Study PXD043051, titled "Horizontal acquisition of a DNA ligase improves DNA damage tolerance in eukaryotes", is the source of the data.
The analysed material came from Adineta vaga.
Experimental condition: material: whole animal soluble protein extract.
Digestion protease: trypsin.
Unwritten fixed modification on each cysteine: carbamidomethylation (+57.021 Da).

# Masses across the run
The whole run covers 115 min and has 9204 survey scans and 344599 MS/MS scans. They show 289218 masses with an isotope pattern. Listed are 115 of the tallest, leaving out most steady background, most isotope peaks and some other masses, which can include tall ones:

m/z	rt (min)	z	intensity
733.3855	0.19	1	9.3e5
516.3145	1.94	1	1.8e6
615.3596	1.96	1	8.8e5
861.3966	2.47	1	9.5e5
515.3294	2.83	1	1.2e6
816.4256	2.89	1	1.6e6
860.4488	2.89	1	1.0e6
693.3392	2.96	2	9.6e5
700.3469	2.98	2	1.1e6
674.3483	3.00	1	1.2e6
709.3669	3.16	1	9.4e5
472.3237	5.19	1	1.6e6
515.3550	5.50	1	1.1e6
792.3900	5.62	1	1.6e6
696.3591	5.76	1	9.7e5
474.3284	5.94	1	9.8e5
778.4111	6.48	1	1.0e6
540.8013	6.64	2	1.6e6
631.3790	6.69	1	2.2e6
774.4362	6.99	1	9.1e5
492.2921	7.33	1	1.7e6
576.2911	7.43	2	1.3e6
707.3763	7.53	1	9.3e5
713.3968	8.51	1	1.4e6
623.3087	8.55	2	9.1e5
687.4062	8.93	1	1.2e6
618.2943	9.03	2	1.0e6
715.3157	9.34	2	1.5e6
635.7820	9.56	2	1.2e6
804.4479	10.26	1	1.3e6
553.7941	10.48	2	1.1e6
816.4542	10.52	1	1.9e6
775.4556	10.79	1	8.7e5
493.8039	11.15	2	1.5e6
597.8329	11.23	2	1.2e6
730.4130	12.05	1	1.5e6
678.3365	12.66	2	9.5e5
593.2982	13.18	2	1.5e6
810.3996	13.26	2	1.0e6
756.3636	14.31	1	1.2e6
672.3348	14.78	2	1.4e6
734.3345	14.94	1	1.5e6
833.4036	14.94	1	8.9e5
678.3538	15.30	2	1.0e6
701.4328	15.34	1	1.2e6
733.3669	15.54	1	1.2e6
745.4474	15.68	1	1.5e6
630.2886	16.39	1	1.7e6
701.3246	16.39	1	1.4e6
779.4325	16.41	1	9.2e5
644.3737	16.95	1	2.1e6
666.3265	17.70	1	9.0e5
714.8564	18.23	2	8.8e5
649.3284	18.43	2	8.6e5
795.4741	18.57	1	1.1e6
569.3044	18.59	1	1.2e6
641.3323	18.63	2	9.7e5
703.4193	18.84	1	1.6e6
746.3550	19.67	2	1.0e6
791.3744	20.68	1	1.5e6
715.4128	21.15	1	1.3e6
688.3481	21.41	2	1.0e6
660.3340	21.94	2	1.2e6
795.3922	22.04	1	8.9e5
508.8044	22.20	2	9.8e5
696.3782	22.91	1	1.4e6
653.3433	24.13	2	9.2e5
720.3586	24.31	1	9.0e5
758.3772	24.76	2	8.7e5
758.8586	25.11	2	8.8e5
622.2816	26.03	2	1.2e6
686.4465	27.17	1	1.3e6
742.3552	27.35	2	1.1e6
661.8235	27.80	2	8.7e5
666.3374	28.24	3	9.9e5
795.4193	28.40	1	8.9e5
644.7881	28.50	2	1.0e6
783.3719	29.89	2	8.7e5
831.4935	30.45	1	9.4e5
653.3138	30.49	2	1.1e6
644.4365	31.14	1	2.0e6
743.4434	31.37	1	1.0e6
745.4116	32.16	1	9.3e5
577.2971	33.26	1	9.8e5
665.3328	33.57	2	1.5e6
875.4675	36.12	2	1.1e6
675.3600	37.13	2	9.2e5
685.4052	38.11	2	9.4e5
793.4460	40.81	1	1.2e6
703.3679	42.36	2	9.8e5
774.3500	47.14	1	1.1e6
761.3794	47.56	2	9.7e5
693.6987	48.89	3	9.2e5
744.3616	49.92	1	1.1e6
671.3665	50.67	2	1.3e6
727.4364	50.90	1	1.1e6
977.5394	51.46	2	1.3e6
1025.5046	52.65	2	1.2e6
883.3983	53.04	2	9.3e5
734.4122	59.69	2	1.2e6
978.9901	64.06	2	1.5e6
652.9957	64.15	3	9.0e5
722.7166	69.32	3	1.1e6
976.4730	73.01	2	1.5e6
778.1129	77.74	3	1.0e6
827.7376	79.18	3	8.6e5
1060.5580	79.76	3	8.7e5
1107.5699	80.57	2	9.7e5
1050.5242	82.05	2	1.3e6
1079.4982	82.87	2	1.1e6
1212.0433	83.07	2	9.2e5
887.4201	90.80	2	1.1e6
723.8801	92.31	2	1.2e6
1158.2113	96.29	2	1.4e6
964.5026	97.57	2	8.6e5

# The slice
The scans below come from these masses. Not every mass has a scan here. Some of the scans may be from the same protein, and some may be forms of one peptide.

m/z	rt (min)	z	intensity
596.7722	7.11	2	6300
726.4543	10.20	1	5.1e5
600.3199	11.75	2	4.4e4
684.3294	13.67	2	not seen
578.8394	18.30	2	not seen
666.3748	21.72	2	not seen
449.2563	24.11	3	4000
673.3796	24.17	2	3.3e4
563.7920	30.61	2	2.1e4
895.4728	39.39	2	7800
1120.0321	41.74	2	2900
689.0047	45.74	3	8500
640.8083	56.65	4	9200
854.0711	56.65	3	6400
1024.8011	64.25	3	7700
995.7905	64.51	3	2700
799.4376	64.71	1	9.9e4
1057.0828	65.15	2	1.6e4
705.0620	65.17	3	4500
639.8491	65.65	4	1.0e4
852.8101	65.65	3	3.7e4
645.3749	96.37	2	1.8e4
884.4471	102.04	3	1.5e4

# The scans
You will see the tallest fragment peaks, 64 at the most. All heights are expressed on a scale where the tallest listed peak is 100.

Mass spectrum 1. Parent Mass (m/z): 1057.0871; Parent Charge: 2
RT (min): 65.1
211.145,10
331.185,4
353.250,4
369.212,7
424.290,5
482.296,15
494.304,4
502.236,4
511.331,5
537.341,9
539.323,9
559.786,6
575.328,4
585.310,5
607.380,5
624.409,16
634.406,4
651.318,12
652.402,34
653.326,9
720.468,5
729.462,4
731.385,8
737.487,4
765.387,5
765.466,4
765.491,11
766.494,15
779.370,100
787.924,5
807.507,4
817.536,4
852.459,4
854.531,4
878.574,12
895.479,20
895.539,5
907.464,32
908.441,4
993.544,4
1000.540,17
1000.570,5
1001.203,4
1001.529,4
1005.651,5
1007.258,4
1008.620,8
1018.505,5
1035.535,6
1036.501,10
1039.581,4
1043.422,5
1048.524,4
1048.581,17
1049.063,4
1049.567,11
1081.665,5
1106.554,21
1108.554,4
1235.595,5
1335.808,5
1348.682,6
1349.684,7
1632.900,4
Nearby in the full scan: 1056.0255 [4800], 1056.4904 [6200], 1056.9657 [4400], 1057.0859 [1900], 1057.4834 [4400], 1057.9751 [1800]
What each peak is: 779.37 (y7), 907.46 (y8 +K), 1035.54 (y9 +Q), 1106.55 (y10 +A), 1235.60 (y11 +E), 1348.68 (y12 +L), 731.39 (y13²⁺ +L), 787.92 (y14²⁺ +L), 895.48 (y17²⁺ +SAG), 1000.54 (y19²⁺ +PL), 211.15 (b2 +IP), 482.30 (b5 +LSA), 539.32 (b6 +G), 652.40 (b7 +L), 765.49 (b8 +L), 878.57 (b9 +L), 1018.51 (y9-NH3), 624.41 (a7), 737.49 (a8), 1048.58 (precursor-NH3²⁺), 369.21 (internal PLSA), 1349.68 (y12 M+1)
Candidate sequences:
* IPLSAGLLLEAQKPGTYGER, probability 0.99
Protein: Countin-like protein (XAT740_LOCUS1917, A0A813RAZ1, Adineta ricciae)

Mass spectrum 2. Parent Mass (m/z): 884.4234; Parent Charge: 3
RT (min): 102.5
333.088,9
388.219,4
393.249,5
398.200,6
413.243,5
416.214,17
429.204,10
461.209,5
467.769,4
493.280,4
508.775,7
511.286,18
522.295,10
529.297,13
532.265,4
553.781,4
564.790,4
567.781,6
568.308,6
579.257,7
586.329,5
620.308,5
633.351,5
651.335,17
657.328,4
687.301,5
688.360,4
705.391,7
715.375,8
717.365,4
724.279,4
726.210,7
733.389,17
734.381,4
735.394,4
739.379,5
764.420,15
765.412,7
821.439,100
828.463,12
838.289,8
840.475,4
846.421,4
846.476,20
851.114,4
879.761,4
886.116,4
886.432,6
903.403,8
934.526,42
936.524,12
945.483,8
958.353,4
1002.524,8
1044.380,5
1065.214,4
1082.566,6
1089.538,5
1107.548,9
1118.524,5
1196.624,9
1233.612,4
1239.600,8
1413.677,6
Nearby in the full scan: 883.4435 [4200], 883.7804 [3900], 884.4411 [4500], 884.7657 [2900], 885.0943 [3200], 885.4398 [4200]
What each peak is: 393.25 (y3 +FVK), 522.30 (y4 +E), 651.34 (y5 +E), 764.42 (y6 +L), 821.44 (y7 +G), 934.53 (y8 +L), 467.77 (y8²⁺), 1196.62 (y10 +DF), 1413.68 (y12 +GC), 903.40 (y15²⁺ +CTM), 1118.52 (y19²⁺), 416.21 (b5), 529.30 (b6 +L), 586.33 (b7 +G), 733.39 (b8 +F), 846.48 (b9 +I), 1107.55 (b11 +CT), 398.20 (b5-H2O), 511.29 (b6-H2O), 568.31 (b7-H2O), 715.38 (b8-H2O), 828.46 (b9-H2O), 1089.54 (b11-H2O), 388.22 (a5), 705.39 (a8), 333.09 (internal GCD), 413.24 (internal LGLE)
Candidate sequences:
* TGSGLLGFICTMGCDFLGLEEFVK, probability 0.99
Protein: Countin-like protein (XAT740_LOCUS1917, A0A813RAZ1, Adineta ricciae)

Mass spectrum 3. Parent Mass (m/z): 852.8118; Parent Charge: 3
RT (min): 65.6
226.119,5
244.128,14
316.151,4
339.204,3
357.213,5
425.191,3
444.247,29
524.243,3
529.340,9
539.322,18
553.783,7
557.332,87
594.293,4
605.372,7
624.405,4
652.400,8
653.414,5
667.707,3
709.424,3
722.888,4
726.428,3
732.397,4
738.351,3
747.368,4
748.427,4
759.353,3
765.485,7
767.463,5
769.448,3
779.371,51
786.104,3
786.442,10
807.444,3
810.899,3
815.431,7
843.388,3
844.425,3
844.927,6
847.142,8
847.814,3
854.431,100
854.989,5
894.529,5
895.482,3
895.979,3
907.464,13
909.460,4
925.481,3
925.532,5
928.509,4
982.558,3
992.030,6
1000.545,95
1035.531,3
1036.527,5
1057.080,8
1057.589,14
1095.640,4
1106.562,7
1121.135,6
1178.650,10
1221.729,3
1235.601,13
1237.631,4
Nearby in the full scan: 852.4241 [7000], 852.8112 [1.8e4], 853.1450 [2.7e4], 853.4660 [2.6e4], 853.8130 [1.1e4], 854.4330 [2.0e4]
Against scan 1, the neutral mass is about 443.25 Da heavier. Recurring here: scan 1's y7, y8, y9, y10, y11, y17²⁺ and y19²⁺. Moved by the same mass: scan 1's b5 to 925.53 (b9 here), b6 to 982.56 (b10 here), b7 to 1095.64 (b11 here).
What each peak is: 524.24 (y4), 779.37 (y7 +PGT), 907.46 (y8 +K), 1035.53 (y9 +Q), 1106.56 (y10 +A), 553.78 (y10²⁺), 1235.60 (y11 +E), 895.48 (y17²⁺), 1000.55 (y19²⁺ +PL), 1057.08 (y20²⁺ +I), 1121.14 (y21²⁺ +K), 1178.65 (y22²⁺ +D), 786.10 (y22³⁺), 316.15 (b3 +TVD), 444.25 (b4 +K), 557.33 (b5 +I), 767.46 (b7 +PL), 925.53 (b9 +SA), 982.56 (b10 +G), 1095.64 (b11 +L), 807.44 (y15-H2O²⁺), 992.03 (y19-NH3²⁺), 539.32 (b5-H2O), 652.40 (b13-H2O²⁺), 847.14 (precursor-NH3³⁺), 244.13 (internal DK), 357.21 (internal DKI), 895.98 (y17²⁺ M+1), 1057.59 (y20²⁺ M+1)
Candidate sequences:
* TVDKIPLSAGLLLEAQKPGTYGER, probability 0.99
Protein: Countin-like protein (XAT740_LOCUS1917, A0A813RAZ1, Adineta ricciae)

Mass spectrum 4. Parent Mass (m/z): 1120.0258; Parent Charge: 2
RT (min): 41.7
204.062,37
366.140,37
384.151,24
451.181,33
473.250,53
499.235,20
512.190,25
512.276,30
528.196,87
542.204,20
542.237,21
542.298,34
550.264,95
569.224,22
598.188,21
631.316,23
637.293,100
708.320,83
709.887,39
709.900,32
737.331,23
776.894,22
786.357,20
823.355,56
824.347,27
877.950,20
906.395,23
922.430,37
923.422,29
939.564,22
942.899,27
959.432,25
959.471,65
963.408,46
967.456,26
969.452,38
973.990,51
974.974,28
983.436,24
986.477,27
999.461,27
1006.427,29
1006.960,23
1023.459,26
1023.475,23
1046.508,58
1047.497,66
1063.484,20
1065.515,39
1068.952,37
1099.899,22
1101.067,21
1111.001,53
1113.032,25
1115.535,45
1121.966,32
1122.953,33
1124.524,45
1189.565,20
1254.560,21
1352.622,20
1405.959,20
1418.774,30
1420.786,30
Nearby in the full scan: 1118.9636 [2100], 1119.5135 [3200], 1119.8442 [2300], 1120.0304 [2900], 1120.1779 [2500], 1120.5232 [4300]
What each peak is: 550.26 (y6), 637.29 (y7 +S), 708.32 (y8 +A), 823.36 (y9 +D), 922.43 (y10 +V), 1023.48 (y11 +T), 1124.52 (y12 +T), 1352.62 (y14 +VE), 906.40 (y18²⁺), 963.41 (y20²⁺ +GG), 1063.48 (y22²⁺ +LS), 542.30 (b6), 786.36 (b8 +ED), 986.48 (b10 +TV), 1115.54 (b11 +E), 1006.43 (y11-NH3), 969.45 (b10-NH3), 1111.00 (precursor-H2O²⁺)
Candidate sequences:
* ILSGGNEDTVETTVDASSSGGSR, probability 0.99
Protein: cGMP-dependent protein kinase interacting domain-containing protein (XAT740_LOCUS50168, A0A816CAT8, Adineta ricciae)

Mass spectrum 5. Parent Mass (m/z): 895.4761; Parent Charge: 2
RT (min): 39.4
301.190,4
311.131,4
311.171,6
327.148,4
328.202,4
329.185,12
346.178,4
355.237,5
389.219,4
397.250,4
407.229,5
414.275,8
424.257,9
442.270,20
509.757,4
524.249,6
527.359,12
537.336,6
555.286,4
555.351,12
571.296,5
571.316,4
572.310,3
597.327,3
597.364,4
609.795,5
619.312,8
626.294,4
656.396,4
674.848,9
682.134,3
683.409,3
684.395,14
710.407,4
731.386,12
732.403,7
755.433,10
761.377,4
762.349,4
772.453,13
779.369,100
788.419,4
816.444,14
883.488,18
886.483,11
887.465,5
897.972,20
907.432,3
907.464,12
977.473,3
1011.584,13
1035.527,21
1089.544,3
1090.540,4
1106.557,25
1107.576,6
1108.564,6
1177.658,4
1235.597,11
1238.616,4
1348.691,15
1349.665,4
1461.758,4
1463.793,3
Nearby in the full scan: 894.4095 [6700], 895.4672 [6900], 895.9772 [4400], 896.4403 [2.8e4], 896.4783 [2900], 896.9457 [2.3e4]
Compared with scan 1, this peptide measures about 323.22 Da lighter. Recurring here: that scan's y7, y8, y9, y10, y11, y12 and y13²⁺. Moved by the same mass: that scan's b7 to 329.19 (b4 here), b8 to 442.27 (b5 here), b9 to 555.35 (b6 here).
What each peak is: 524.25 (y4), 779.37 (y7 +PGT), 907.46 (y8 +K), 1035.53 (y9 +Q), 1106.56 (y10 +A), 1235.60 (y11 +E), 1348.69 (y12 +L), 674.85 (y12²⁺), 1461.76 (y13 +L), 731.39 (y13²⁺), 816.44 (y15²⁺ +GL), 329.19 (b4), 442.27 (b5 +L), 555.35 (b6 +L), 684.40 (b7 +E), 755.43 (b8 +A), 883.49 (b9 +Q), 1011.58 (b10 +K), 762.35 (y7-NH3), 509.76 (y9-NH3²⁺), 1089.54 (y10-NH3), 609.80 (y11-NH3²⁺), 311.17 (b4-H2O), 424.26 (b5-H2O), 537.34 (b6-H2O), 301.19 (a4), 414.28 (a5), 527.36 (a6), 656.40 (a7), 886.48 (precursor-H2O²⁺), 355.24 (internal AGLL), 1090.54 (y10-NH3 M+1)
Candidate sequences:
* SAGLLLEAQKPGTYGER, probability 0.99
Protein: Countin-like protein (XAT740_LOCUS1917, A0A813RAZ1, Adineta ricciae)

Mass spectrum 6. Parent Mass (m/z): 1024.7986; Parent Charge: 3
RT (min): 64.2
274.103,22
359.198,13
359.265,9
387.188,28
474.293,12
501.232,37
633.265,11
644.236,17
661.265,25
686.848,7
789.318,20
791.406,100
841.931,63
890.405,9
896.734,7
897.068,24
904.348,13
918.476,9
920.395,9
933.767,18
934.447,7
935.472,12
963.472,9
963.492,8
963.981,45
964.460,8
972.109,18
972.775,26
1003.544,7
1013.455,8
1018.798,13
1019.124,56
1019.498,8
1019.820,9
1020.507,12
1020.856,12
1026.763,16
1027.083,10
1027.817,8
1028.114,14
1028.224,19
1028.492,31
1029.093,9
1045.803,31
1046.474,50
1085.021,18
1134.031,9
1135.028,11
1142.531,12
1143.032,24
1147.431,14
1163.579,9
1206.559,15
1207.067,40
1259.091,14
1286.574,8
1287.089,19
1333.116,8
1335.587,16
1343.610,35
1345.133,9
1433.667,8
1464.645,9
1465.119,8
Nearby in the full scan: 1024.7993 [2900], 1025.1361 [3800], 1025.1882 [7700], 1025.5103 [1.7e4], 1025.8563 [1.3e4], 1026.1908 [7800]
What each peak is: 359.27 (y3 +IVK), 474.29 (y4 +D), 918.48 (y8), 1163.58 (y11 +ASS), 791.41 (y15²⁺), 841.93 (y16²⁺ +T), 963.47 (y18²⁺ +GW), 1085.02 (y20²⁺ +NE), 1142.53 (y21²⁺ +D), 1206.56 (y22²⁺ +Q), 1286.57 (y23²⁺ +C), 1343.61 (y24²⁺ +N), 933.77 (y25³⁺ +I), 972.11 (y26³⁺ +D), 274.10 (b3 +SAD), 387.19 (b4 +I), 501.23 (b5 +N), 661.27 (b6 +C), 789.32 (b7 +Q), 904.35 (b8 +D), 1147.43 (b10 +NE), 1019.50 (y19-NH3²⁺), 1134.03 (y21-NH3²⁺), 644.24 (b6-NH3), 633.27 (a6), 1018.80 (precursor-H2O³⁺), 1019.12 (precursor-NH3³⁺), 1143.03 (y21²⁺ M+1), 1207.07 (y22²⁺ M+1)
Candidate sequences:
* SADINCQDNEGWTPLHAASSCGNLDIVK, probability 0.60
* SADINCQDNEGWTPLHAASSCGNIDIVK, probability 0.30
Protein: cGMP-dependent protein kinase interacting domain-containing protein (XAT740_LOCUS50168, A0A816CAT8, Adineta ricciae)

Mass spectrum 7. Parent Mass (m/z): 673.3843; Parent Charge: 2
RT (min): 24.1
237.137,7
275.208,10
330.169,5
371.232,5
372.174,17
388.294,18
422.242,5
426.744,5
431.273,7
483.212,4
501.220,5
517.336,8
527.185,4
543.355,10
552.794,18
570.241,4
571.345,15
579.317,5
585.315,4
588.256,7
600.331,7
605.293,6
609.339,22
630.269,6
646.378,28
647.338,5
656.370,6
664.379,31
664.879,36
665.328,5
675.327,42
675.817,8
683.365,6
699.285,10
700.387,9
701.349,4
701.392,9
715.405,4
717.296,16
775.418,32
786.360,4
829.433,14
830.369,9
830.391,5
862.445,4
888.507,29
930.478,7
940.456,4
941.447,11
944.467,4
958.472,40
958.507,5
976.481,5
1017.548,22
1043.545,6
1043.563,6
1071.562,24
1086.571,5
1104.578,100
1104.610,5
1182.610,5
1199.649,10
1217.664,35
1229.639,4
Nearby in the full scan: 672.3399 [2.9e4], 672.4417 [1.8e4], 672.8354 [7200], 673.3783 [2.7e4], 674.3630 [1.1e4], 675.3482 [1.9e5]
What each peak is: 275.21 (y2 +KK), 388.29 (y3 +L), 517.34 (y4 +E), 646.38 (y5 +E), 775.42 (y6 +E), 888.51 (y7 +L), 1017.55 (y8 +E), 1104.58 (y9 +S), 552.79 (y9²⁺), 1217.66 (y10 +I), 609.34 (y10²⁺), 571.35 (b5), 700.39 (b6 +E), 829.43 (b7 +E), 958.47 (b8 +E), 1071.56 (b9 +L), 1199.65 (b10 +K), 600.33 (b10²⁺), 1086.57 (y9-H2O), 683.37 (b6-NH3), 940.46 (b8-H2O), 941.45 (b8-NH3), 543.36 (a5), 930.48 (a8), 1043.56 (a9), 664.38 (precursor-H2O²⁺), 664.88 (precursor-NH3²⁺), 330.17 (internal ISE), 371.23 (internal ELK), 372.17 (internal ELE), 501.22 (internal ELEE)
Candidate sequences:
* KISELEEELKK, probability 0.99
Protein: cGMP-dependent protein kinase interacting domain-containing protein (XAT740_LOCUS50168, A0A816CAT8, Adineta ricciae)

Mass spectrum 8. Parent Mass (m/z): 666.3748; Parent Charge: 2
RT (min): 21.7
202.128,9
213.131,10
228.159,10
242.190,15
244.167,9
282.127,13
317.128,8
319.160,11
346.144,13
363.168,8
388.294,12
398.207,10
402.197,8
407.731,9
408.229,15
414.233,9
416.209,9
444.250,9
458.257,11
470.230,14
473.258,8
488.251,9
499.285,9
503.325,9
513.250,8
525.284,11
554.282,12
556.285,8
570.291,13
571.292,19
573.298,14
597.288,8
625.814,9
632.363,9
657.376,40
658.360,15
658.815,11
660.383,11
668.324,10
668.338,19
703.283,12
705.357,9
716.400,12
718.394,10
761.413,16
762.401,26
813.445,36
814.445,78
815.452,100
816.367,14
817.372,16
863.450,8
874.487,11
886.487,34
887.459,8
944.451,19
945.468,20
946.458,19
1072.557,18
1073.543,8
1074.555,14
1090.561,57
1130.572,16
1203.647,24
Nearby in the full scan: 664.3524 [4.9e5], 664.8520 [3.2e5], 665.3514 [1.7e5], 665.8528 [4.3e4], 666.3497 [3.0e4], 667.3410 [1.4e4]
What each peak is: 388.29 (y3 +LKK), 503.33 (y4 +D), 632.36 (y5 +E), 761.41 (y6 +E), 874.49 (y7 +L), 1090.56 (y9 +SE), 1203.65 (y10 +I), 242.19 (b2 +KI), 458.26 (b4 +SE), 944.45 (b8), 1072.56 (y9-H2O), 1073.54 (y9-NH3), 657.38 (precursor-H2O²⁺)
Candidate sequences:
* KISELEEDLKK, probability 0.99
Protein: a variant or close relative of cGMP-dependent protein kinase interacting domain-containing protein (XAT740_LOCUS50168, A0A816CAT8, Adineta ricciae)

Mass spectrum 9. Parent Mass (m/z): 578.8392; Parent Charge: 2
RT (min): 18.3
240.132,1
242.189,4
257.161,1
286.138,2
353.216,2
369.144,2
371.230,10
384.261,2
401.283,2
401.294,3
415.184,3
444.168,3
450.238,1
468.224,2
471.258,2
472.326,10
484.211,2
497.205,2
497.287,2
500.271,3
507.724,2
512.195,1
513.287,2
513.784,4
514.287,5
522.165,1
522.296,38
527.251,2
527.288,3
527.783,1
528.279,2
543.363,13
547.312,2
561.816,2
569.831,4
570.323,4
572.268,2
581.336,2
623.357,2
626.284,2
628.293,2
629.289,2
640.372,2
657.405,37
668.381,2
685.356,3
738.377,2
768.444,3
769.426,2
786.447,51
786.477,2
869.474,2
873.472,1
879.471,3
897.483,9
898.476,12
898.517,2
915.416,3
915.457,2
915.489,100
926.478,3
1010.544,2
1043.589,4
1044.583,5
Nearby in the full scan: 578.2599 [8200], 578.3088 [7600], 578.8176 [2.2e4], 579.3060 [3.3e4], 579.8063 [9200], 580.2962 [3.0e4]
What each peak is: 401.28 (y3 +LIR), 472.33 (y4 +A), 543.36 (y5 +A), 657.41 (y6 +N), 786.45 (y7 +E), 915.49 (y8 +E), 1043.59 (y9 +K), 522.30 (y9²⁺), 242.19 (b2 +LK), 371.23 (b3 +E), 500.27 (b4 +E), 685.36 (b6 +NA), 869.47 (b8 +AL), 384.26 (y3-NH3), 640.37 (y6-NH3), 768.44 (y7-H2O), 769.43 (y7-NH3), 897.48 (y8-H2O), 898.48 (y8-NH3), 513.29 (y9-H2O²⁺), 513.78 (y9-NH3²⁺), 353.22 (b3-H2O), 738.38 (b7-H2O), 569.83 (precursor-H2O²⁺), 570.32 (precursor-NH3²⁺), 514.29 (y9-NH3²⁺ M+1), 1044.58 (y9 M+1)
Candidate sequences:
* LKEENAALIR, probability 0.99
Protein: cGMP-dependent protein kinase interacting domain-containing protein (XAT740_LOCUS50168, A0A816CAT8, Adineta ricciae)

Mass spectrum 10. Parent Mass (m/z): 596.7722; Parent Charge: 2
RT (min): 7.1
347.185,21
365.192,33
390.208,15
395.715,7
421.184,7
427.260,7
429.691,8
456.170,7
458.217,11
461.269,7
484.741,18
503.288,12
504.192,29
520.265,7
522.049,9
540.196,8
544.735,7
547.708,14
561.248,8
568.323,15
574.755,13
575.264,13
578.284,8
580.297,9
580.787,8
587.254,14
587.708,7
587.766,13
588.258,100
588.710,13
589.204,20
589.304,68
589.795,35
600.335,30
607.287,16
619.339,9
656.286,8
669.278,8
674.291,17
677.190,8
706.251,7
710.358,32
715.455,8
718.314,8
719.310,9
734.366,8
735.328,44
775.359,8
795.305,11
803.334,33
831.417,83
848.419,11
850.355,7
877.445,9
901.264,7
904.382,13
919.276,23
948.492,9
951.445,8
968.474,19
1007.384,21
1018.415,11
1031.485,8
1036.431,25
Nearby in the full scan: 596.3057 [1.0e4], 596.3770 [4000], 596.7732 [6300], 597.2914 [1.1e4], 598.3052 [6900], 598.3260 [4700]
What each peak is: 390.21 (y3 +TNR), 735.33 (y6 +ESE), 850.36 (y7 +D), 1036.43 (y8 +W), 458.22 (b3 +RWD), 587.25 (b4 +E), 674.29 (b5 +S), 803.33 (b6 +E), 904.38 (b7 +T), 1018.42 (b8 +N), 656.29 (b5-H2O), 587.77 (precursor-H2O²⁺), 588.26 (precursor-NH3²⁺)
Candidate sequences:
* RWDESETNR, probability 0.99
Protein: cGMP-dependent protein kinase interacting domain-containing protein (XAT740_LOCUS50168, A0A816CAT8, Adineta ricciae)

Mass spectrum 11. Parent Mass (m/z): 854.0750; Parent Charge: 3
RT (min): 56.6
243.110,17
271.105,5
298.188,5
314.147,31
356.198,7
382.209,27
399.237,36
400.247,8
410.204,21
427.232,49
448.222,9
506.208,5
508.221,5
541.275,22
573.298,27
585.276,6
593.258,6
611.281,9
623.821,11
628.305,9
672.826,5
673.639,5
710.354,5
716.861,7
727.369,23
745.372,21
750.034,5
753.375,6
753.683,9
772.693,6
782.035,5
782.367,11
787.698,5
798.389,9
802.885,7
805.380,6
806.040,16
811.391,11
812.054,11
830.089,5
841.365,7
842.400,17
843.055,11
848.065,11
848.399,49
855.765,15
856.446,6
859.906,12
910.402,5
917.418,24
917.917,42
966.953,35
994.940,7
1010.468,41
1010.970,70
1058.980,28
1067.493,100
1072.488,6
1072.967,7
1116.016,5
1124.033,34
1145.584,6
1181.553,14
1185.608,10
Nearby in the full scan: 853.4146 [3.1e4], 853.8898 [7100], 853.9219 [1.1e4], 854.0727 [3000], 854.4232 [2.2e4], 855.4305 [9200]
What each peak is: 448.22 (y3 +WDK), 585.28 (y4 +H), 798.39 (y7 +AAA), 1145.58 (y10 +PLH), 573.30 (y10²⁺), 623.82 (y11²⁺ +T), 716.86 (y12²⁺ +W), 745.37 (y13²⁺ +G), 802.89 (y14²⁺ +D), 859.91 (y15²⁺ +N), 966.95 (y17²⁺ +VD), 1010.47 (y18²⁺ +S), 1067.49 (y19²⁺ +N), 1124.03 (y20²⁺ +I), 314.15 (b4), 427.23 (b5 +I), 541.28 (b6 +N), 628.31 (b7 +S), 727.37 (b8 +V), 842.40 (b9 +D), 1058.98 (y19-NH3²⁺), 410.20 (b5-NH3), 611.28 (b7-NH3), 710.35 (b8-NH3), 399.24 (a5), 848.07 (precursor-H2O³⁺), 848.40 (precursor-NH3³⁺), 243.11 (internal GAN), 1010.97 (y18²⁺ M+1)
Candidate sequences:
* AGANINSVDNDGWTPLHAAAHWDK, probability 0.65
* AGANLNSVDNDGWTPLHAAAHWDK, probability 0.35
Protein: cGMP-dependent protein kinase interacting domain-containing protein (XAT740_LOCUS50168, A0A816CAT8, Adineta ricciae)

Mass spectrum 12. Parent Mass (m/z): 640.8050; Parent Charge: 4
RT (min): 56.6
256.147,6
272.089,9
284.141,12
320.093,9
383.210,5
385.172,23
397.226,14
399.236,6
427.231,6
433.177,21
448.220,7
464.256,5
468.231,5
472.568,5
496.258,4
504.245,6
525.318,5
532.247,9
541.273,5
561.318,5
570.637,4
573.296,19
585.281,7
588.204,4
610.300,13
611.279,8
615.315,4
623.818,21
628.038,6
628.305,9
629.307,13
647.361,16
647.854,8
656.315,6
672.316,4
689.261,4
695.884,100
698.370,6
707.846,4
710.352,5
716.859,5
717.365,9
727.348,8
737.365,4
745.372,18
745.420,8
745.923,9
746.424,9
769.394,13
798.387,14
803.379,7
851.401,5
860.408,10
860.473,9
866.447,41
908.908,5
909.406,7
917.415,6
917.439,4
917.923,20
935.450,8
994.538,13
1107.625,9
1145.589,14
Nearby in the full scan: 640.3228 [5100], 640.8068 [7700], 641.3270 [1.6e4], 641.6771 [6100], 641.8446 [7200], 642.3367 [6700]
What each peak is: 448.22 (y3 +WDK), 585.28 (y4 +H), 656.32 (y5 +A), 727.35 (y6 +A), 798.39 (y7 +A), 935.45 (y8 +H), 468.23 (y8²⁺), 1145.59 (y10 +PL), 573.30 (y10²⁺), 623.82 (y11²⁺ +T), 716.86 (y12²⁺ +W), 745.37 (y13²⁺ +G), 917.42 (y16²⁺ +DND), 427.23 (b5), 541.27 (b6 +N), 628.31 (b7 +S), 917.44 (b18²⁺), 284.14 (y4-H2O²⁺), 615.32 (y11-NH3²⁺), 707.85 (y12-H2O²⁺), 851.40 (y15-NH3²⁺), 610.30 (b7-H2O), 611.28 (b7-NH3), 710.35 (b8-NH3), 908.91 (b18-NH3²⁺), 399.24 (a5), 561.32 (internal PLHAAA), 909.41 (b18-NH3²⁺ M+1)
Candidate sequences:
* AGANINSVDNDGWTPLHAAAHWDK, probability 0.65
* AGANLNSVDNDGWTPLHAAAHWDK, probability 0.35
Protein: cGMP-dependent protein kinase interacting domain-containing protein (XAT740_LOCUS50168, A0A816CAT8, Adineta ricciae)

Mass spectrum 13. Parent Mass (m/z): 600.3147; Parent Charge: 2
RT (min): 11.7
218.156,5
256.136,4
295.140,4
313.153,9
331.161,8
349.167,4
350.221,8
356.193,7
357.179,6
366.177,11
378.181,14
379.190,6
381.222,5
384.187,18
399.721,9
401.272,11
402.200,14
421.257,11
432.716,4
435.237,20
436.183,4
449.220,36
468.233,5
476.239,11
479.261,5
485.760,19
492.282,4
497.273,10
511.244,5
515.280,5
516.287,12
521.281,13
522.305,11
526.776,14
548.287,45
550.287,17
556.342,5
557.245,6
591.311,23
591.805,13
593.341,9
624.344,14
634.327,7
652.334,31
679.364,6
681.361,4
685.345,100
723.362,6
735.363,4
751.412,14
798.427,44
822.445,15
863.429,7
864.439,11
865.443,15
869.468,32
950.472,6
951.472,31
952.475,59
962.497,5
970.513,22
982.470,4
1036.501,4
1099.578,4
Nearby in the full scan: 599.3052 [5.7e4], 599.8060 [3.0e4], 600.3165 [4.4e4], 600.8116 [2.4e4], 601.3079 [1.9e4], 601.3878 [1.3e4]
What each peak is: 378.18 (y3 +CAK), 449.22 (y4 +A), 548.29 (y5 +V), 685.35 (y6 +H), 798.43 (y7 +L), 399.72 (y7²⁺), 869.47 (y8 +A), 435.24 (y8²⁺), 970.51 (y9 +T), 485.76 (y9²⁺), 521.28 (y10²⁺ +A), 331.16 (b4), 402.20 (b5 +A), 515.28 (b6 +L), 652.33 (b7 +H), 751.41 (b8 +V), 822.45 (b9 +A), 982.47 (b10 +C), 313.15 (b4-H2O), 384.19 (b5-H2O), 497.27 (b6-H2O), 634.33 (b7-H2O), 624.34 (a7), 591.31 (precursor-H2O²⁺), 591.81 (precursor-NH3²⁺), 350.22 (internal LHV), 421.26 (internal ALHV)
Candidate sequences:
* TGATALHVACAK, probability 0.99
Protein: cGMP-dependent protein kinase interacting domain-containing protein (XAT740_LOCUS50168, A0A816CAT8, Adineta ricciae)

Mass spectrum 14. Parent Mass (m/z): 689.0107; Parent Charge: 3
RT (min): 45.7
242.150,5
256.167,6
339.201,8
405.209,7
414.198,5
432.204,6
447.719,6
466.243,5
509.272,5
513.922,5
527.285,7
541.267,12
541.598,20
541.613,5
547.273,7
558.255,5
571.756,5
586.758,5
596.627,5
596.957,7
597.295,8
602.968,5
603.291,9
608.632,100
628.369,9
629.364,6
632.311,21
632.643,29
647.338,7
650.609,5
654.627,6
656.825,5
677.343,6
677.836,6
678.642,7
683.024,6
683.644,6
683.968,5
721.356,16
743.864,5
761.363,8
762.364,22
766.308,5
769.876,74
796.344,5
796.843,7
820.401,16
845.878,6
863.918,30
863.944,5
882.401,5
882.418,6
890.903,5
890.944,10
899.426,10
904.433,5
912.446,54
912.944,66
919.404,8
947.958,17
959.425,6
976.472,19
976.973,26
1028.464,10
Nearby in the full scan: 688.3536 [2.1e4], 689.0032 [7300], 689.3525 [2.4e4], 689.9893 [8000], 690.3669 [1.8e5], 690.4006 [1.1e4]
What each peak is: 405.21 (y3 +TER), 647.34 (y5 +IE), 762.36 (y6 +D), 899.43 (y7 +H), 1028.46 (y8 +E), 571.76 (y9²⁺ +N), 677.84 (y11²⁺ +LV), 721.36 (y12²⁺ +S), 769.88 (y13²⁺ +P), 820.40 (y14²⁺ +T), 863.92 (y15²⁺ +S), 912.45 (y16²⁺ +P), 608.63 (y16³⁺), 947.96 (y17²⁺ +A), 632.31 (y17³⁺), 976.47 (y18²⁺ +G), 242.15 (b3 +IGA), 339.20 (b4 +P), 527.29 (b6 +ST), 882.40 (y7-NH3), 761.36 (y13-NH3²⁺), 509.27 (b6-H2O), 632.64 (y17³⁺ M+1), 912.94 (y16²⁺ M+1), 976.97 (y18²⁺ M+1)
Candidate sequences:
* IGAPSTPSLVNEHDIETER, probability 0.99
Protein: cGMP-dependent protein kinase interacting domain-containing protein (XAT740_LOCUS50168, A0A816CAT8, Adineta ricciae)

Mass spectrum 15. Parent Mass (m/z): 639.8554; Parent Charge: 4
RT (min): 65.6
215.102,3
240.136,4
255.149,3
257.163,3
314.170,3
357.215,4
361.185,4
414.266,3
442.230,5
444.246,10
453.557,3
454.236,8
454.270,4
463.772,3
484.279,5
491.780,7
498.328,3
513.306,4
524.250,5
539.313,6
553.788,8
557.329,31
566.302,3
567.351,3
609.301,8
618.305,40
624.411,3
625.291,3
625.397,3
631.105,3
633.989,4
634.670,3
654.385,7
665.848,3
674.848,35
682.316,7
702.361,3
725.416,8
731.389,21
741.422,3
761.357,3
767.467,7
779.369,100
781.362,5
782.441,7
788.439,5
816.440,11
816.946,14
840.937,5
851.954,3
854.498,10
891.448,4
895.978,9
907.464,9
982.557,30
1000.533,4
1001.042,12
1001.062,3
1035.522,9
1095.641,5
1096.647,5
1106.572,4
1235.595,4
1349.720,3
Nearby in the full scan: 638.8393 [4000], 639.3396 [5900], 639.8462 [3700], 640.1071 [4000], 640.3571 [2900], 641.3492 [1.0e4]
Same neutral mass as scan 3, in a different charge state and at about the same time. Shared peaks include that scan's y4, y7, y8, y9, y10, y10²⁺, y11 and y19²⁺.
What each peak is: 361.19 (y3 +GER), 524.25 (y4 +Y), 625.29 (y5 +T), 682.32 (y6 +G), 779.37 (y7 +P), 907.46 (y8 +K), 454.24 (y8²⁺), 1035.52 (y9 +Q), 1106.57 (y10 +A), 553.79 (y10²⁺), 1235.60 (y11 +E), 618.31 (y11²⁺), 674.85 (y12²⁺ +L), 731.39 (y13²⁺ +L), 816.44 (y15²⁺ +GL), 851.95 (y16²⁺ +A), 1000.53 (y19²⁺ +PLS), 444.25 (b4), 557.33 (b5 +I), 654.39 (b6 +P), 767.47 (b7 +L), 854.50 (b8 +S), 982.56 (b10 +AG), 491.78 (b10²⁺), 1095.64 (b11 +L), 761.36 (y7-H2O), 609.30 (y11-H2O²⁺), 665.85 (y12-H2O²⁺), 539.31 (b5-H2O), 454.27 (b9-H2O²⁺), 215.10 (internal VD), 257.16 (internal QK), 314.17 (internal LEA), 357.22 (internal DKI), 442.23 (internal LEAQ), 816.95 (y15²⁺ M+1), 1096.65 (b11 M+1)
Candidate sequences:
* TVDKIPLSAGLLLEAQKPGTYGER, probability 0.99
Protein: Countin-like protein (XAT740_LOCUS1917, A0A813RAZ1, Adineta ricciae)

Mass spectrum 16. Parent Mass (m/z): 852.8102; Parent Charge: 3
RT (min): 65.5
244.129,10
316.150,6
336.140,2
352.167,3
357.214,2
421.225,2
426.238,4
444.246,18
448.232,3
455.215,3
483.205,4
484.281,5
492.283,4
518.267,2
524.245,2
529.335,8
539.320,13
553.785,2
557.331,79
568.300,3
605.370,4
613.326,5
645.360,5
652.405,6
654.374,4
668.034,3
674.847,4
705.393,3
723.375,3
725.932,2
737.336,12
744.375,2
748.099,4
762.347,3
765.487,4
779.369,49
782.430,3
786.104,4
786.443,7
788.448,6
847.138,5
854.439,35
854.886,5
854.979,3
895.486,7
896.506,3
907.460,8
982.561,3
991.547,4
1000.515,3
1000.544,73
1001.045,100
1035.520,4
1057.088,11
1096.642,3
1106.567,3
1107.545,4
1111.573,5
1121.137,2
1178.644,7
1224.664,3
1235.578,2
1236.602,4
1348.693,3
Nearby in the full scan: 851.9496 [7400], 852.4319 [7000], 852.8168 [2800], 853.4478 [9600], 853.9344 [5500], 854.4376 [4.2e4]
Same precursor as scan 3 and at about the same time. Recurring here: scan 3's y10, y10²⁺, y17²⁺, y19²⁺, y20²⁺, y21²⁺, y22²⁺ and y22³⁺.
What each peak is: 524.25 (y4), 779.37 (y7 +PGT), 907.46 (y8 +K), 1035.52 (y9 +Q), 518.27 (y9²⁺), 1106.57 (y10 +A), 553.79 (y10²⁺), 1348.69 (y12 +LE), 674.85 (y12²⁺), 895.49 (y17²⁺), 1000.54 (y19²⁺ +PL), 1057.09 (y20²⁺ +I), 1121.14 (y21²⁺ +K), 1178.64 (y22²⁺ +D), 786.10 (y22³⁺), 316.15 (b3 +TVD), 444.25 (b4 +K), 557.33 (b5 +I), 654.37 (b6 +P), 982.56 (b10), 725.93 (b14²⁺), 762.35 (y7-NH3), 991.55 (y19-H2O²⁺), 426.24 (b4-H2O), 539.32 (b5-H2O), 652.41 (b13-H2O²⁺), 529.34 (a5), 847.14 (precursor-NH3³⁺), 244.13 (internal DK), 357.21 (internal DKI), 786.44 (y22³⁺ M+1), 1001.05 (y19²⁺ M+1)
Candidate sequences:
* TVDKIPLSAGLLLEAQKPGTYGER, probability 0.99
Protein: Countin-like protein (XAT740_LOCUS1917, A0A813RAZ1, Adineta ricciae)

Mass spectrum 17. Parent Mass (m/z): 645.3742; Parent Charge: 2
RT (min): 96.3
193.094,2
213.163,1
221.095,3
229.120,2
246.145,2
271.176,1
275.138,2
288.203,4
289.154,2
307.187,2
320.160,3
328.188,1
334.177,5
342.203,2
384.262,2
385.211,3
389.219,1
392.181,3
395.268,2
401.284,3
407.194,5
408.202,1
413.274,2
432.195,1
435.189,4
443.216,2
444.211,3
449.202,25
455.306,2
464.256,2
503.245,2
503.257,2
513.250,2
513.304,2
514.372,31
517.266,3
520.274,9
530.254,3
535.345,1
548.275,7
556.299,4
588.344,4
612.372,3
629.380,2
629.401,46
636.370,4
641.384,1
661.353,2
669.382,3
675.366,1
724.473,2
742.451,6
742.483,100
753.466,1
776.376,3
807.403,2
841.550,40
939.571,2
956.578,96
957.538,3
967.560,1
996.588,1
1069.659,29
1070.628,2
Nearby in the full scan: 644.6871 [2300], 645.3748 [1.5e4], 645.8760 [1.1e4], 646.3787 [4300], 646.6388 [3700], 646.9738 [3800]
What each peak is: 288.20 (y2 +LR), 401.28 (y3 +L), 514.37 (y4 +I), 629.40 (y5 +D), 742.48 (y6 +I), 841.55 (y7 +V), 956.58 (y8 +D), 1069.66 (y9 +L), 221.10 (b2 +GY), 334.18 (b3 +L), 449.20 (b4 +D), 548.28 (b5 +V), 661.35 (b6 +I), 776.38 (b7 +D), 271.18 (y2-NH3), 384.26 (y3-NH3), 612.37 (y5-NH3), 724.47 (y6-H2O), 530.25 (b5-H2O), 193.09 (a2), 520.27 (a5), 636.37 (precursor-H2O²⁺), 229.12 (internal LD), 328.19 (internal LDV), 342.20 (internal IDI), 392.18 (internal YLD), 443.22 (internal DVID)
Candidate sequences:
* GYLDVIDILLR, probability 0.50
* GYLDVIDLLIR, probability 0.50
Protein: a variant or close relative of cGMP-dependent protein kinase interacting domain-containing protein (XAT740_LOCUS50168, A0A816CAT8, Adineta ricciae)

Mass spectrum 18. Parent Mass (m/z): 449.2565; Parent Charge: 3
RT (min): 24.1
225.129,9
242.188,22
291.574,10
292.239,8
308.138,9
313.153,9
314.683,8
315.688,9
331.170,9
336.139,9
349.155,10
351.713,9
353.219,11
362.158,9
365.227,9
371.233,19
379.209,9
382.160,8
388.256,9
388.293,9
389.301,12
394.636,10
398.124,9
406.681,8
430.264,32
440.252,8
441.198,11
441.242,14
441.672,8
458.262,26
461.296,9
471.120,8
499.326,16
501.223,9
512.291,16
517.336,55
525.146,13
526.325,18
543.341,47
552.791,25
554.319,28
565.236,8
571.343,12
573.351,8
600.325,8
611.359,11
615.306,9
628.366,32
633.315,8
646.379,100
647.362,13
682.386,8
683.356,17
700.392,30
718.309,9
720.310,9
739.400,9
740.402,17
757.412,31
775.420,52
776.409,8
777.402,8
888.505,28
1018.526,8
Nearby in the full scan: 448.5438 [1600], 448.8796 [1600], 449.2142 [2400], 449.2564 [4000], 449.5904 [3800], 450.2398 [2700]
Same neutral mass as scan 7, in a different charge state and at about the same time. Recurring here: that scan's b6, b10²⁺, y3, y4, y5, y6, y7 and y9²⁺.
What each peak is: 388.29 (y3 +LKK), 517.34 (y4 +E), 646.38 (y5 +E), 775.42 (y6 +E), 888.51 (y7 +L), 552.79 (y9²⁺ +SE), 242.19 (b2 +KI), 458.26 (b4 +SE), 571.34 (b5 +L), 700.39 (b6 +E), 600.33 (b10²⁺), 499.33 (y4-H2O), 628.37 (y5-H2O), 314.68 (y5-H2O²⁺), 757.41 (y6-H2O), 379.21 (y6-H2O²⁺), 440.25 (b4-H2O), 554.32 (b5-NH3), 682.39 (b6-H2O), 683.36 (b6-NH3), 430.26 (a4), 353.22 (internal ELK-H2O), 371.23 (internal ELK), 501.22 (internal ELEE)
Candidate sequences:
* KISELEEELKK, probability 0.99
Protein: cGMP-dependent protein kinase interacting domain-containing protein (XAT740_LOCUS50168, A0A816CAT8, Adineta ricciae)

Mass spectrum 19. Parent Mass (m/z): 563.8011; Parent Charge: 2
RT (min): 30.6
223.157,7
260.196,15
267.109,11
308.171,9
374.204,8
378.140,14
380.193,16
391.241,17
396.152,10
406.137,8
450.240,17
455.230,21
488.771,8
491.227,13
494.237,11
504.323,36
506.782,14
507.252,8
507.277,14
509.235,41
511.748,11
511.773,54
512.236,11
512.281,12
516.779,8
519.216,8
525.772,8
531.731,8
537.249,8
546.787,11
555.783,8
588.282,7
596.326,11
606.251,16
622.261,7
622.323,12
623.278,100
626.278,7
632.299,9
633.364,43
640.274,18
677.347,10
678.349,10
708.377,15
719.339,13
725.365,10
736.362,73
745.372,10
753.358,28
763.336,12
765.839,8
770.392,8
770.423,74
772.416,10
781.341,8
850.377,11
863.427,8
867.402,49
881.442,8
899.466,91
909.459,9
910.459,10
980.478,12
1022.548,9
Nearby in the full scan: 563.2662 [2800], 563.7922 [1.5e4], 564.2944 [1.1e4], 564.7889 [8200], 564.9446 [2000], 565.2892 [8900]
What each peak is: 260.20 (y2 +LK), 391.24 (y3 +M), 504.32 (y4 +I), 633.36 (y5 +E), 770.42 (y6 +H), 899.47 (y7 +E), 450.24 (y7²⁺), 506.78 (y8²⁺ +I), 494.24 (b4), 623.28 (b5 +E), 736.36 (b6 +I), 867.40 (b7 +M), 980.48 (b8 +L), 374.20 (y3-NH3), 881.44 (y7-H2O), 606.25 (b5-NH3), 719.34 (b6-NH3), 850.38 (b7-NH3), 267.11 (internal EH), 378.14 (internal EHE-H2O), 380.19 (internal IEH), 396.15 (internal EHE), 509.24 (internal IEHE)
Candidate sequences:
* NIEHEIMLK, probability 0.99
Protein: cGMP-dependent protein kinase interacting domain-containing protein (XAT740_LOCUS50168, A0A816CAT8, Adineta ricciae)

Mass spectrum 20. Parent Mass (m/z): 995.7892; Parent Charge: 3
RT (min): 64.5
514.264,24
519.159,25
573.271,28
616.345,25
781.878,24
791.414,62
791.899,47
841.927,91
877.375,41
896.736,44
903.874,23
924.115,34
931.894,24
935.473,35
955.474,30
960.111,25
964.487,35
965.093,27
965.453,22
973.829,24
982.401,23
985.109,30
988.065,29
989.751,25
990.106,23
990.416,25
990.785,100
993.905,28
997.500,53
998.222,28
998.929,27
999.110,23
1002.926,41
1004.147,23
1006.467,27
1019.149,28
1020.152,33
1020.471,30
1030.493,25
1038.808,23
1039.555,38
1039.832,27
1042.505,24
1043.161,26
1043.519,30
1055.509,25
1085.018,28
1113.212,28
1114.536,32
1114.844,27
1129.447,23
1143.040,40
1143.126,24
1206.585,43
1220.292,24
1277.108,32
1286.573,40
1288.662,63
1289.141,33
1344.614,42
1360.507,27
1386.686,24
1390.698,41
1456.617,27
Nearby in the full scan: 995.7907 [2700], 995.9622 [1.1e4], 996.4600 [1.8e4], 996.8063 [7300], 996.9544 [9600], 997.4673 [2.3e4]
What each peak is: 791.41 (y15²⁺), 841.93 (y16²⁺ +T), 1085.02 (y20²⁺), 1286.57 (y23²⁺ +CQD), 982.40 (b18-NH3²⁺), 990.11 (precursor-NH3³⁺)
Candidate sequences:
* ADINCQDNEGWTPLHAASSCGNLDIVK, probability 0.55
Protein: cGMP-dependent protein kinase interacting domain-containing protein (XAT740_LOCUS50168, A0A816CAT8, Adineta ricciae), if the peptide is right

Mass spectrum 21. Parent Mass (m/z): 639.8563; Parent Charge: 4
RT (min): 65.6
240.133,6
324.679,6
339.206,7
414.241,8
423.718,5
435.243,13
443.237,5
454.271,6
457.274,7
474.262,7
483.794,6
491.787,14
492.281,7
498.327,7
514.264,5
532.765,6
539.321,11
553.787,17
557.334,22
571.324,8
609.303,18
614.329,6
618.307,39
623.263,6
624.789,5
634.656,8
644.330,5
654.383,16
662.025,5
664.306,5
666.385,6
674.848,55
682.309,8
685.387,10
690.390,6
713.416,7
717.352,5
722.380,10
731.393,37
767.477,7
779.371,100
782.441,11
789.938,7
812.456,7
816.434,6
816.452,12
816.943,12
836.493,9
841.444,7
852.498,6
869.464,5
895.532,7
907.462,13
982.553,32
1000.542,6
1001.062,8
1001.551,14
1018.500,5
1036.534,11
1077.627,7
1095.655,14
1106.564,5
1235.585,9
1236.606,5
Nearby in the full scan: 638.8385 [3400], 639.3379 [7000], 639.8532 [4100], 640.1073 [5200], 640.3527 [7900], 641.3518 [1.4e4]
Same precursor as scan 15 and at about the same time. The peaks in common include that scan's y10, y10²⁺, y11, y11²⁺, y12²⁺, y13²⁺, y15²⁺ and y19²⁺.
What each peak is: 682.31 (y6), 779.37 (y7 +P), 907.46 (y8 +K), 1106.56 (y10 +AQ), 553.79 (y10²⁺), 1235.59 (y11 +E), 618.31 (y11²⁺), 674.85 (y12²⁺ +L), 731.39 (y13²⁺ +L), 816.43 (y15²⁺ +GL), 1000.54 (y19²⁺), 557.33 (b5), 654.38 (b6 +P), 767.48 (b7 +L), 982.55 (b10 +SAG), 491.79 (b10²⁺), 1095.66 (b11 +L), 664.31 (y6-H2O), 1018.50 (y9-NH3), 609.30 (y11-H2O²⁺), 722.38 (y13-H2O²⁺), 539.32 (b5-H2O), 836.49 (b8-H2O), 454.27 (b9-H2O²⁺), 1077.63 (b11-H2O)
Candidate sequences:
* TVDKIPLSAGLLLEAQKPGTYGER, probability 0.99
Protein: Countin-like protein (XAT740_LOCUS1917, A0A813RAZ1, Adineta ricciae)

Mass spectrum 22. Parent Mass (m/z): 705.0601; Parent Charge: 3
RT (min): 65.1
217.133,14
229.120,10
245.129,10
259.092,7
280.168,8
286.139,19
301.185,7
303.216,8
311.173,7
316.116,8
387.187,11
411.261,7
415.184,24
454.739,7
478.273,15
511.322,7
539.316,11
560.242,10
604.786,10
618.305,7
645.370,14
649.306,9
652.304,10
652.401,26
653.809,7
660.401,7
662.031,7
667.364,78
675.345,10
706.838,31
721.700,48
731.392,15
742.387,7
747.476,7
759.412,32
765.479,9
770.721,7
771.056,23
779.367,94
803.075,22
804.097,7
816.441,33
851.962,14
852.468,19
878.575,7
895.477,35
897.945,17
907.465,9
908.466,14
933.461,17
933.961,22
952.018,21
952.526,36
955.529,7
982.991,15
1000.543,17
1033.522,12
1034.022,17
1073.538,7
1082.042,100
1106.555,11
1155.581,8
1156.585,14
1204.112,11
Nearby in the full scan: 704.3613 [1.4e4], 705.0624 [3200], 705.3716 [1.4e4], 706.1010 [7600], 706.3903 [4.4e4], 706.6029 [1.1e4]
The same neutral mass as scan 1, at another charge and at about the same time. Shared peaks include that scan's b8, b9, y7, y8, y10, y13²⁺, y17²⁺ and y19²⁺.
What each peak is: 779.37 (y7), 907.47 (y8 +K), 1106.56 (y10 +AQ), 618.31 (y11²⁺ +E), 731.39 (y13²⁺ +LL), 816.44 (y15²⁺ +GL), 851.96 (y16²⁺ +A), 895.48 (y17²⁺ +S), 952.02 (y18²⁺ +L), 1000.54 (y19²⁺ +P), 667.36 (y19³⁺), 411.26 (b4), 539.32 (b6 +AG), 652.40 (b7 +L), 765.48 (b8 +L), 878.58 (b9 +L), 747.48 (b8-H2O), 511.32 (a6), 852.47 (y16²⁺ M+1), 952.53 (y18²⁺ M+1)
Candidate sequences:
* IPLSAGLLLEAQKPGTYGER, probability 0.99
Protein: Countin-like protein (XAT740_LOCUS1917, A0A813RAZ1, Adineta ricciae)

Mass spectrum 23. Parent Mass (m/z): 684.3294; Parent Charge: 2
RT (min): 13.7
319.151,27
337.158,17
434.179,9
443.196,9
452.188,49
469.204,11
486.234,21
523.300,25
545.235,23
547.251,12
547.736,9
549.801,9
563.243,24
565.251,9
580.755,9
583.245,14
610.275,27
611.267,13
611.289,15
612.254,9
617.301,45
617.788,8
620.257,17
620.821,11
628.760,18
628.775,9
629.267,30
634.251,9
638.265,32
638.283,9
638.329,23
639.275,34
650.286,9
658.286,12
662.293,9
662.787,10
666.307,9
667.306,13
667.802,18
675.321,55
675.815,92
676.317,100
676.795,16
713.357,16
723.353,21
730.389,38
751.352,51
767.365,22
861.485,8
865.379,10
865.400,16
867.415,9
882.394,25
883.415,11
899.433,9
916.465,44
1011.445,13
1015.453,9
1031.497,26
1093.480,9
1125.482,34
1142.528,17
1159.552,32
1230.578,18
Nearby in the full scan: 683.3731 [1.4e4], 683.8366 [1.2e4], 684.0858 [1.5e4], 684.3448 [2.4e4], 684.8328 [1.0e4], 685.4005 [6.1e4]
What each peak is: 617.30 (y5), 730.39 (y6 +L), 916.47 (y7 +W), 1031.50 (y8 +D), 1159.55 (y9 +Q), 1230.58 (y10 +A), 337.16 (b3 +HAQ), 452.19 (b4 +D), 638.27 (b5 +W), 751.35 (b6 +L), 865.40 (b7 +N), 1093.48 (b9 +NN), 547.25 (b9²⁺), 611.27 (b10²⁺ +Q), 486.23 (y4-NH3), 713.36 (y6-NH3), 899.43 (y7-NH3), 1142.53 (y9-NH3), 319.15 (b3-H2O), 434.18 (b4-H2O), 620.26 (b5-H2O), 610.28 (a5), 723.35 (a6), 675.32 (precursor-H2O²⁺), 675.82 (precursor-NH3²⁺), 676.32 (precursor-NH3²⁺ M+1)
Candidate sequences:
* HAQDWLNNNQK, probability 0.99
Protein: cGMP-dependent protein kinase interacting domain-containing protein (XAT740_LOCUS50168, A0A816CAT8, Adineta ricciae)
Looks chimeric with: LMNEDEDGYRK (2+), giving 523.30 (y4), 638.33 (y5), 767.37 (y6), 882.39 (y7), 1011.45 (y8), 1125.48 (y9)

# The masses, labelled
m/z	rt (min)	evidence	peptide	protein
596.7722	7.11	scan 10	RWDESETNR	cGMP-dependent protein kinase interacting domain-containing protein (A0A816CAT8)
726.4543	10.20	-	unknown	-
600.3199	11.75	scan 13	TGATALHVACAK	cGMP-dependent protein kinase interacting domain-containing protein (A0A816CAT8)
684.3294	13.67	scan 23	HAQDWLNNNQK	cGMP-dependent protein kinase interacting domain-containing protein (A0A816CAT8)
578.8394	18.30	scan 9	LKEENAALIR	cGMP-dependent protein kinase interacting domain-containing protein (A0A816CAT8)
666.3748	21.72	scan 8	KISELEEDLKK	a variant or close relative of cGMP-dependent protein kinase interacting domain-containing protein (A0A816CAT8)
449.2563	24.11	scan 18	KISELEEELKK	cGMP-dependent protein kinase interacting domain-containing protein (A0A816CAT8)
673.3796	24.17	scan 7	KISELEEELKK	cGMP-dependent protein kinase interacting domain-containing protein (A0A816CAT8)
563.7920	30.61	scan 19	NIEHEIMLK	cGMP-dependent protein kinase interacting domain-containing protein (A0A816CAT8)
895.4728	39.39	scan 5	SAGLLLEAQKPGTYGER	Countin-like protein (A0A813RAZ1)
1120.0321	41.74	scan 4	ILSGGNEDTVETTVDASSSGGSR	cGMP-dependent protein kinase interacting domain-containing protein (A0A816CAT8)
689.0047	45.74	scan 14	IGAPSTPSLVNEHDIETER	cGMP-dependent protein kinase interacting domain-containing protein (A0A816CAT8)
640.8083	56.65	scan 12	AGANINSVDNDGWTPLHAAAHWDK (I or L uncertain)	cGMP-dependent protein kinase interacting domain-containing protein (A0A816CAT8)
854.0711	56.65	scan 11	AGANINSVDNDGWTPLHAAAHWDK (I or L uncertain)	cGMP-dependent protein kinase interacting domain-containing protein (A0A816CAT8)
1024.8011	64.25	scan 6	SADINCQDNEGWTPLHAASSCGNLDIVK (I or L uncertain)	cGMP-dependent protein kinase interacting domain-containing protein (A0A816CAT8)
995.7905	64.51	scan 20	ADINCQDNEGWTPLHAASSCGNLDIVK (uncertain)	cGMP-dependent protein kinase interacting domain-containing protein (A0A816CAT8), if the peptide is right
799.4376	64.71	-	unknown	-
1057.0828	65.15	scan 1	IPLSAGLLLEAQKPGTYGER	Countin-like protein (A0A813RAZ1)
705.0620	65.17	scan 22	IPLSAGLLLEAQKPGTYGER	Countin-like protein (A0A813RAZ1)
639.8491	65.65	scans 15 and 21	TVDKIPLSAGLLLEAQKPGTYGER	Countin-like protein (A0A813RAZ1)
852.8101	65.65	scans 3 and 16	TVDKIPLSAGLLLEAQKPGTYGER	Countin-like protein (A0A813RAZ1)
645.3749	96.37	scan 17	GYLDVIDILLR (I or L uncertain)	a variant or close relative of cGMP-dependent protein kinase interacting domain-containing protein (A0A816CAT8)
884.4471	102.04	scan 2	TGSGLLGFICTMGCDFLGLEEFVK	Countin-like protein (A0A813RAZ1)

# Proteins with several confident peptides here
- Scans 1, 2, 3, 5, 15, 16, 21 and 22: 4 peptides of Countin-like protein (XAT740_LOCUS1917, A0A813RAZ1, Adineta ricciae). These scans cover residues 85-108 and 176-199 of its 257 residues.
- Scans 4, 6, 7, 8, 9, 10, 11, 12, 13, 14, 17, 18, 19 and 23: 12 peptides of cGMP-dependent protein kinase interacting domain-containing protein (XAT740_LOCUS50168, A0A816CAT8, Adineta ricciae) or of its close relatives. Scan 20 may belong here too.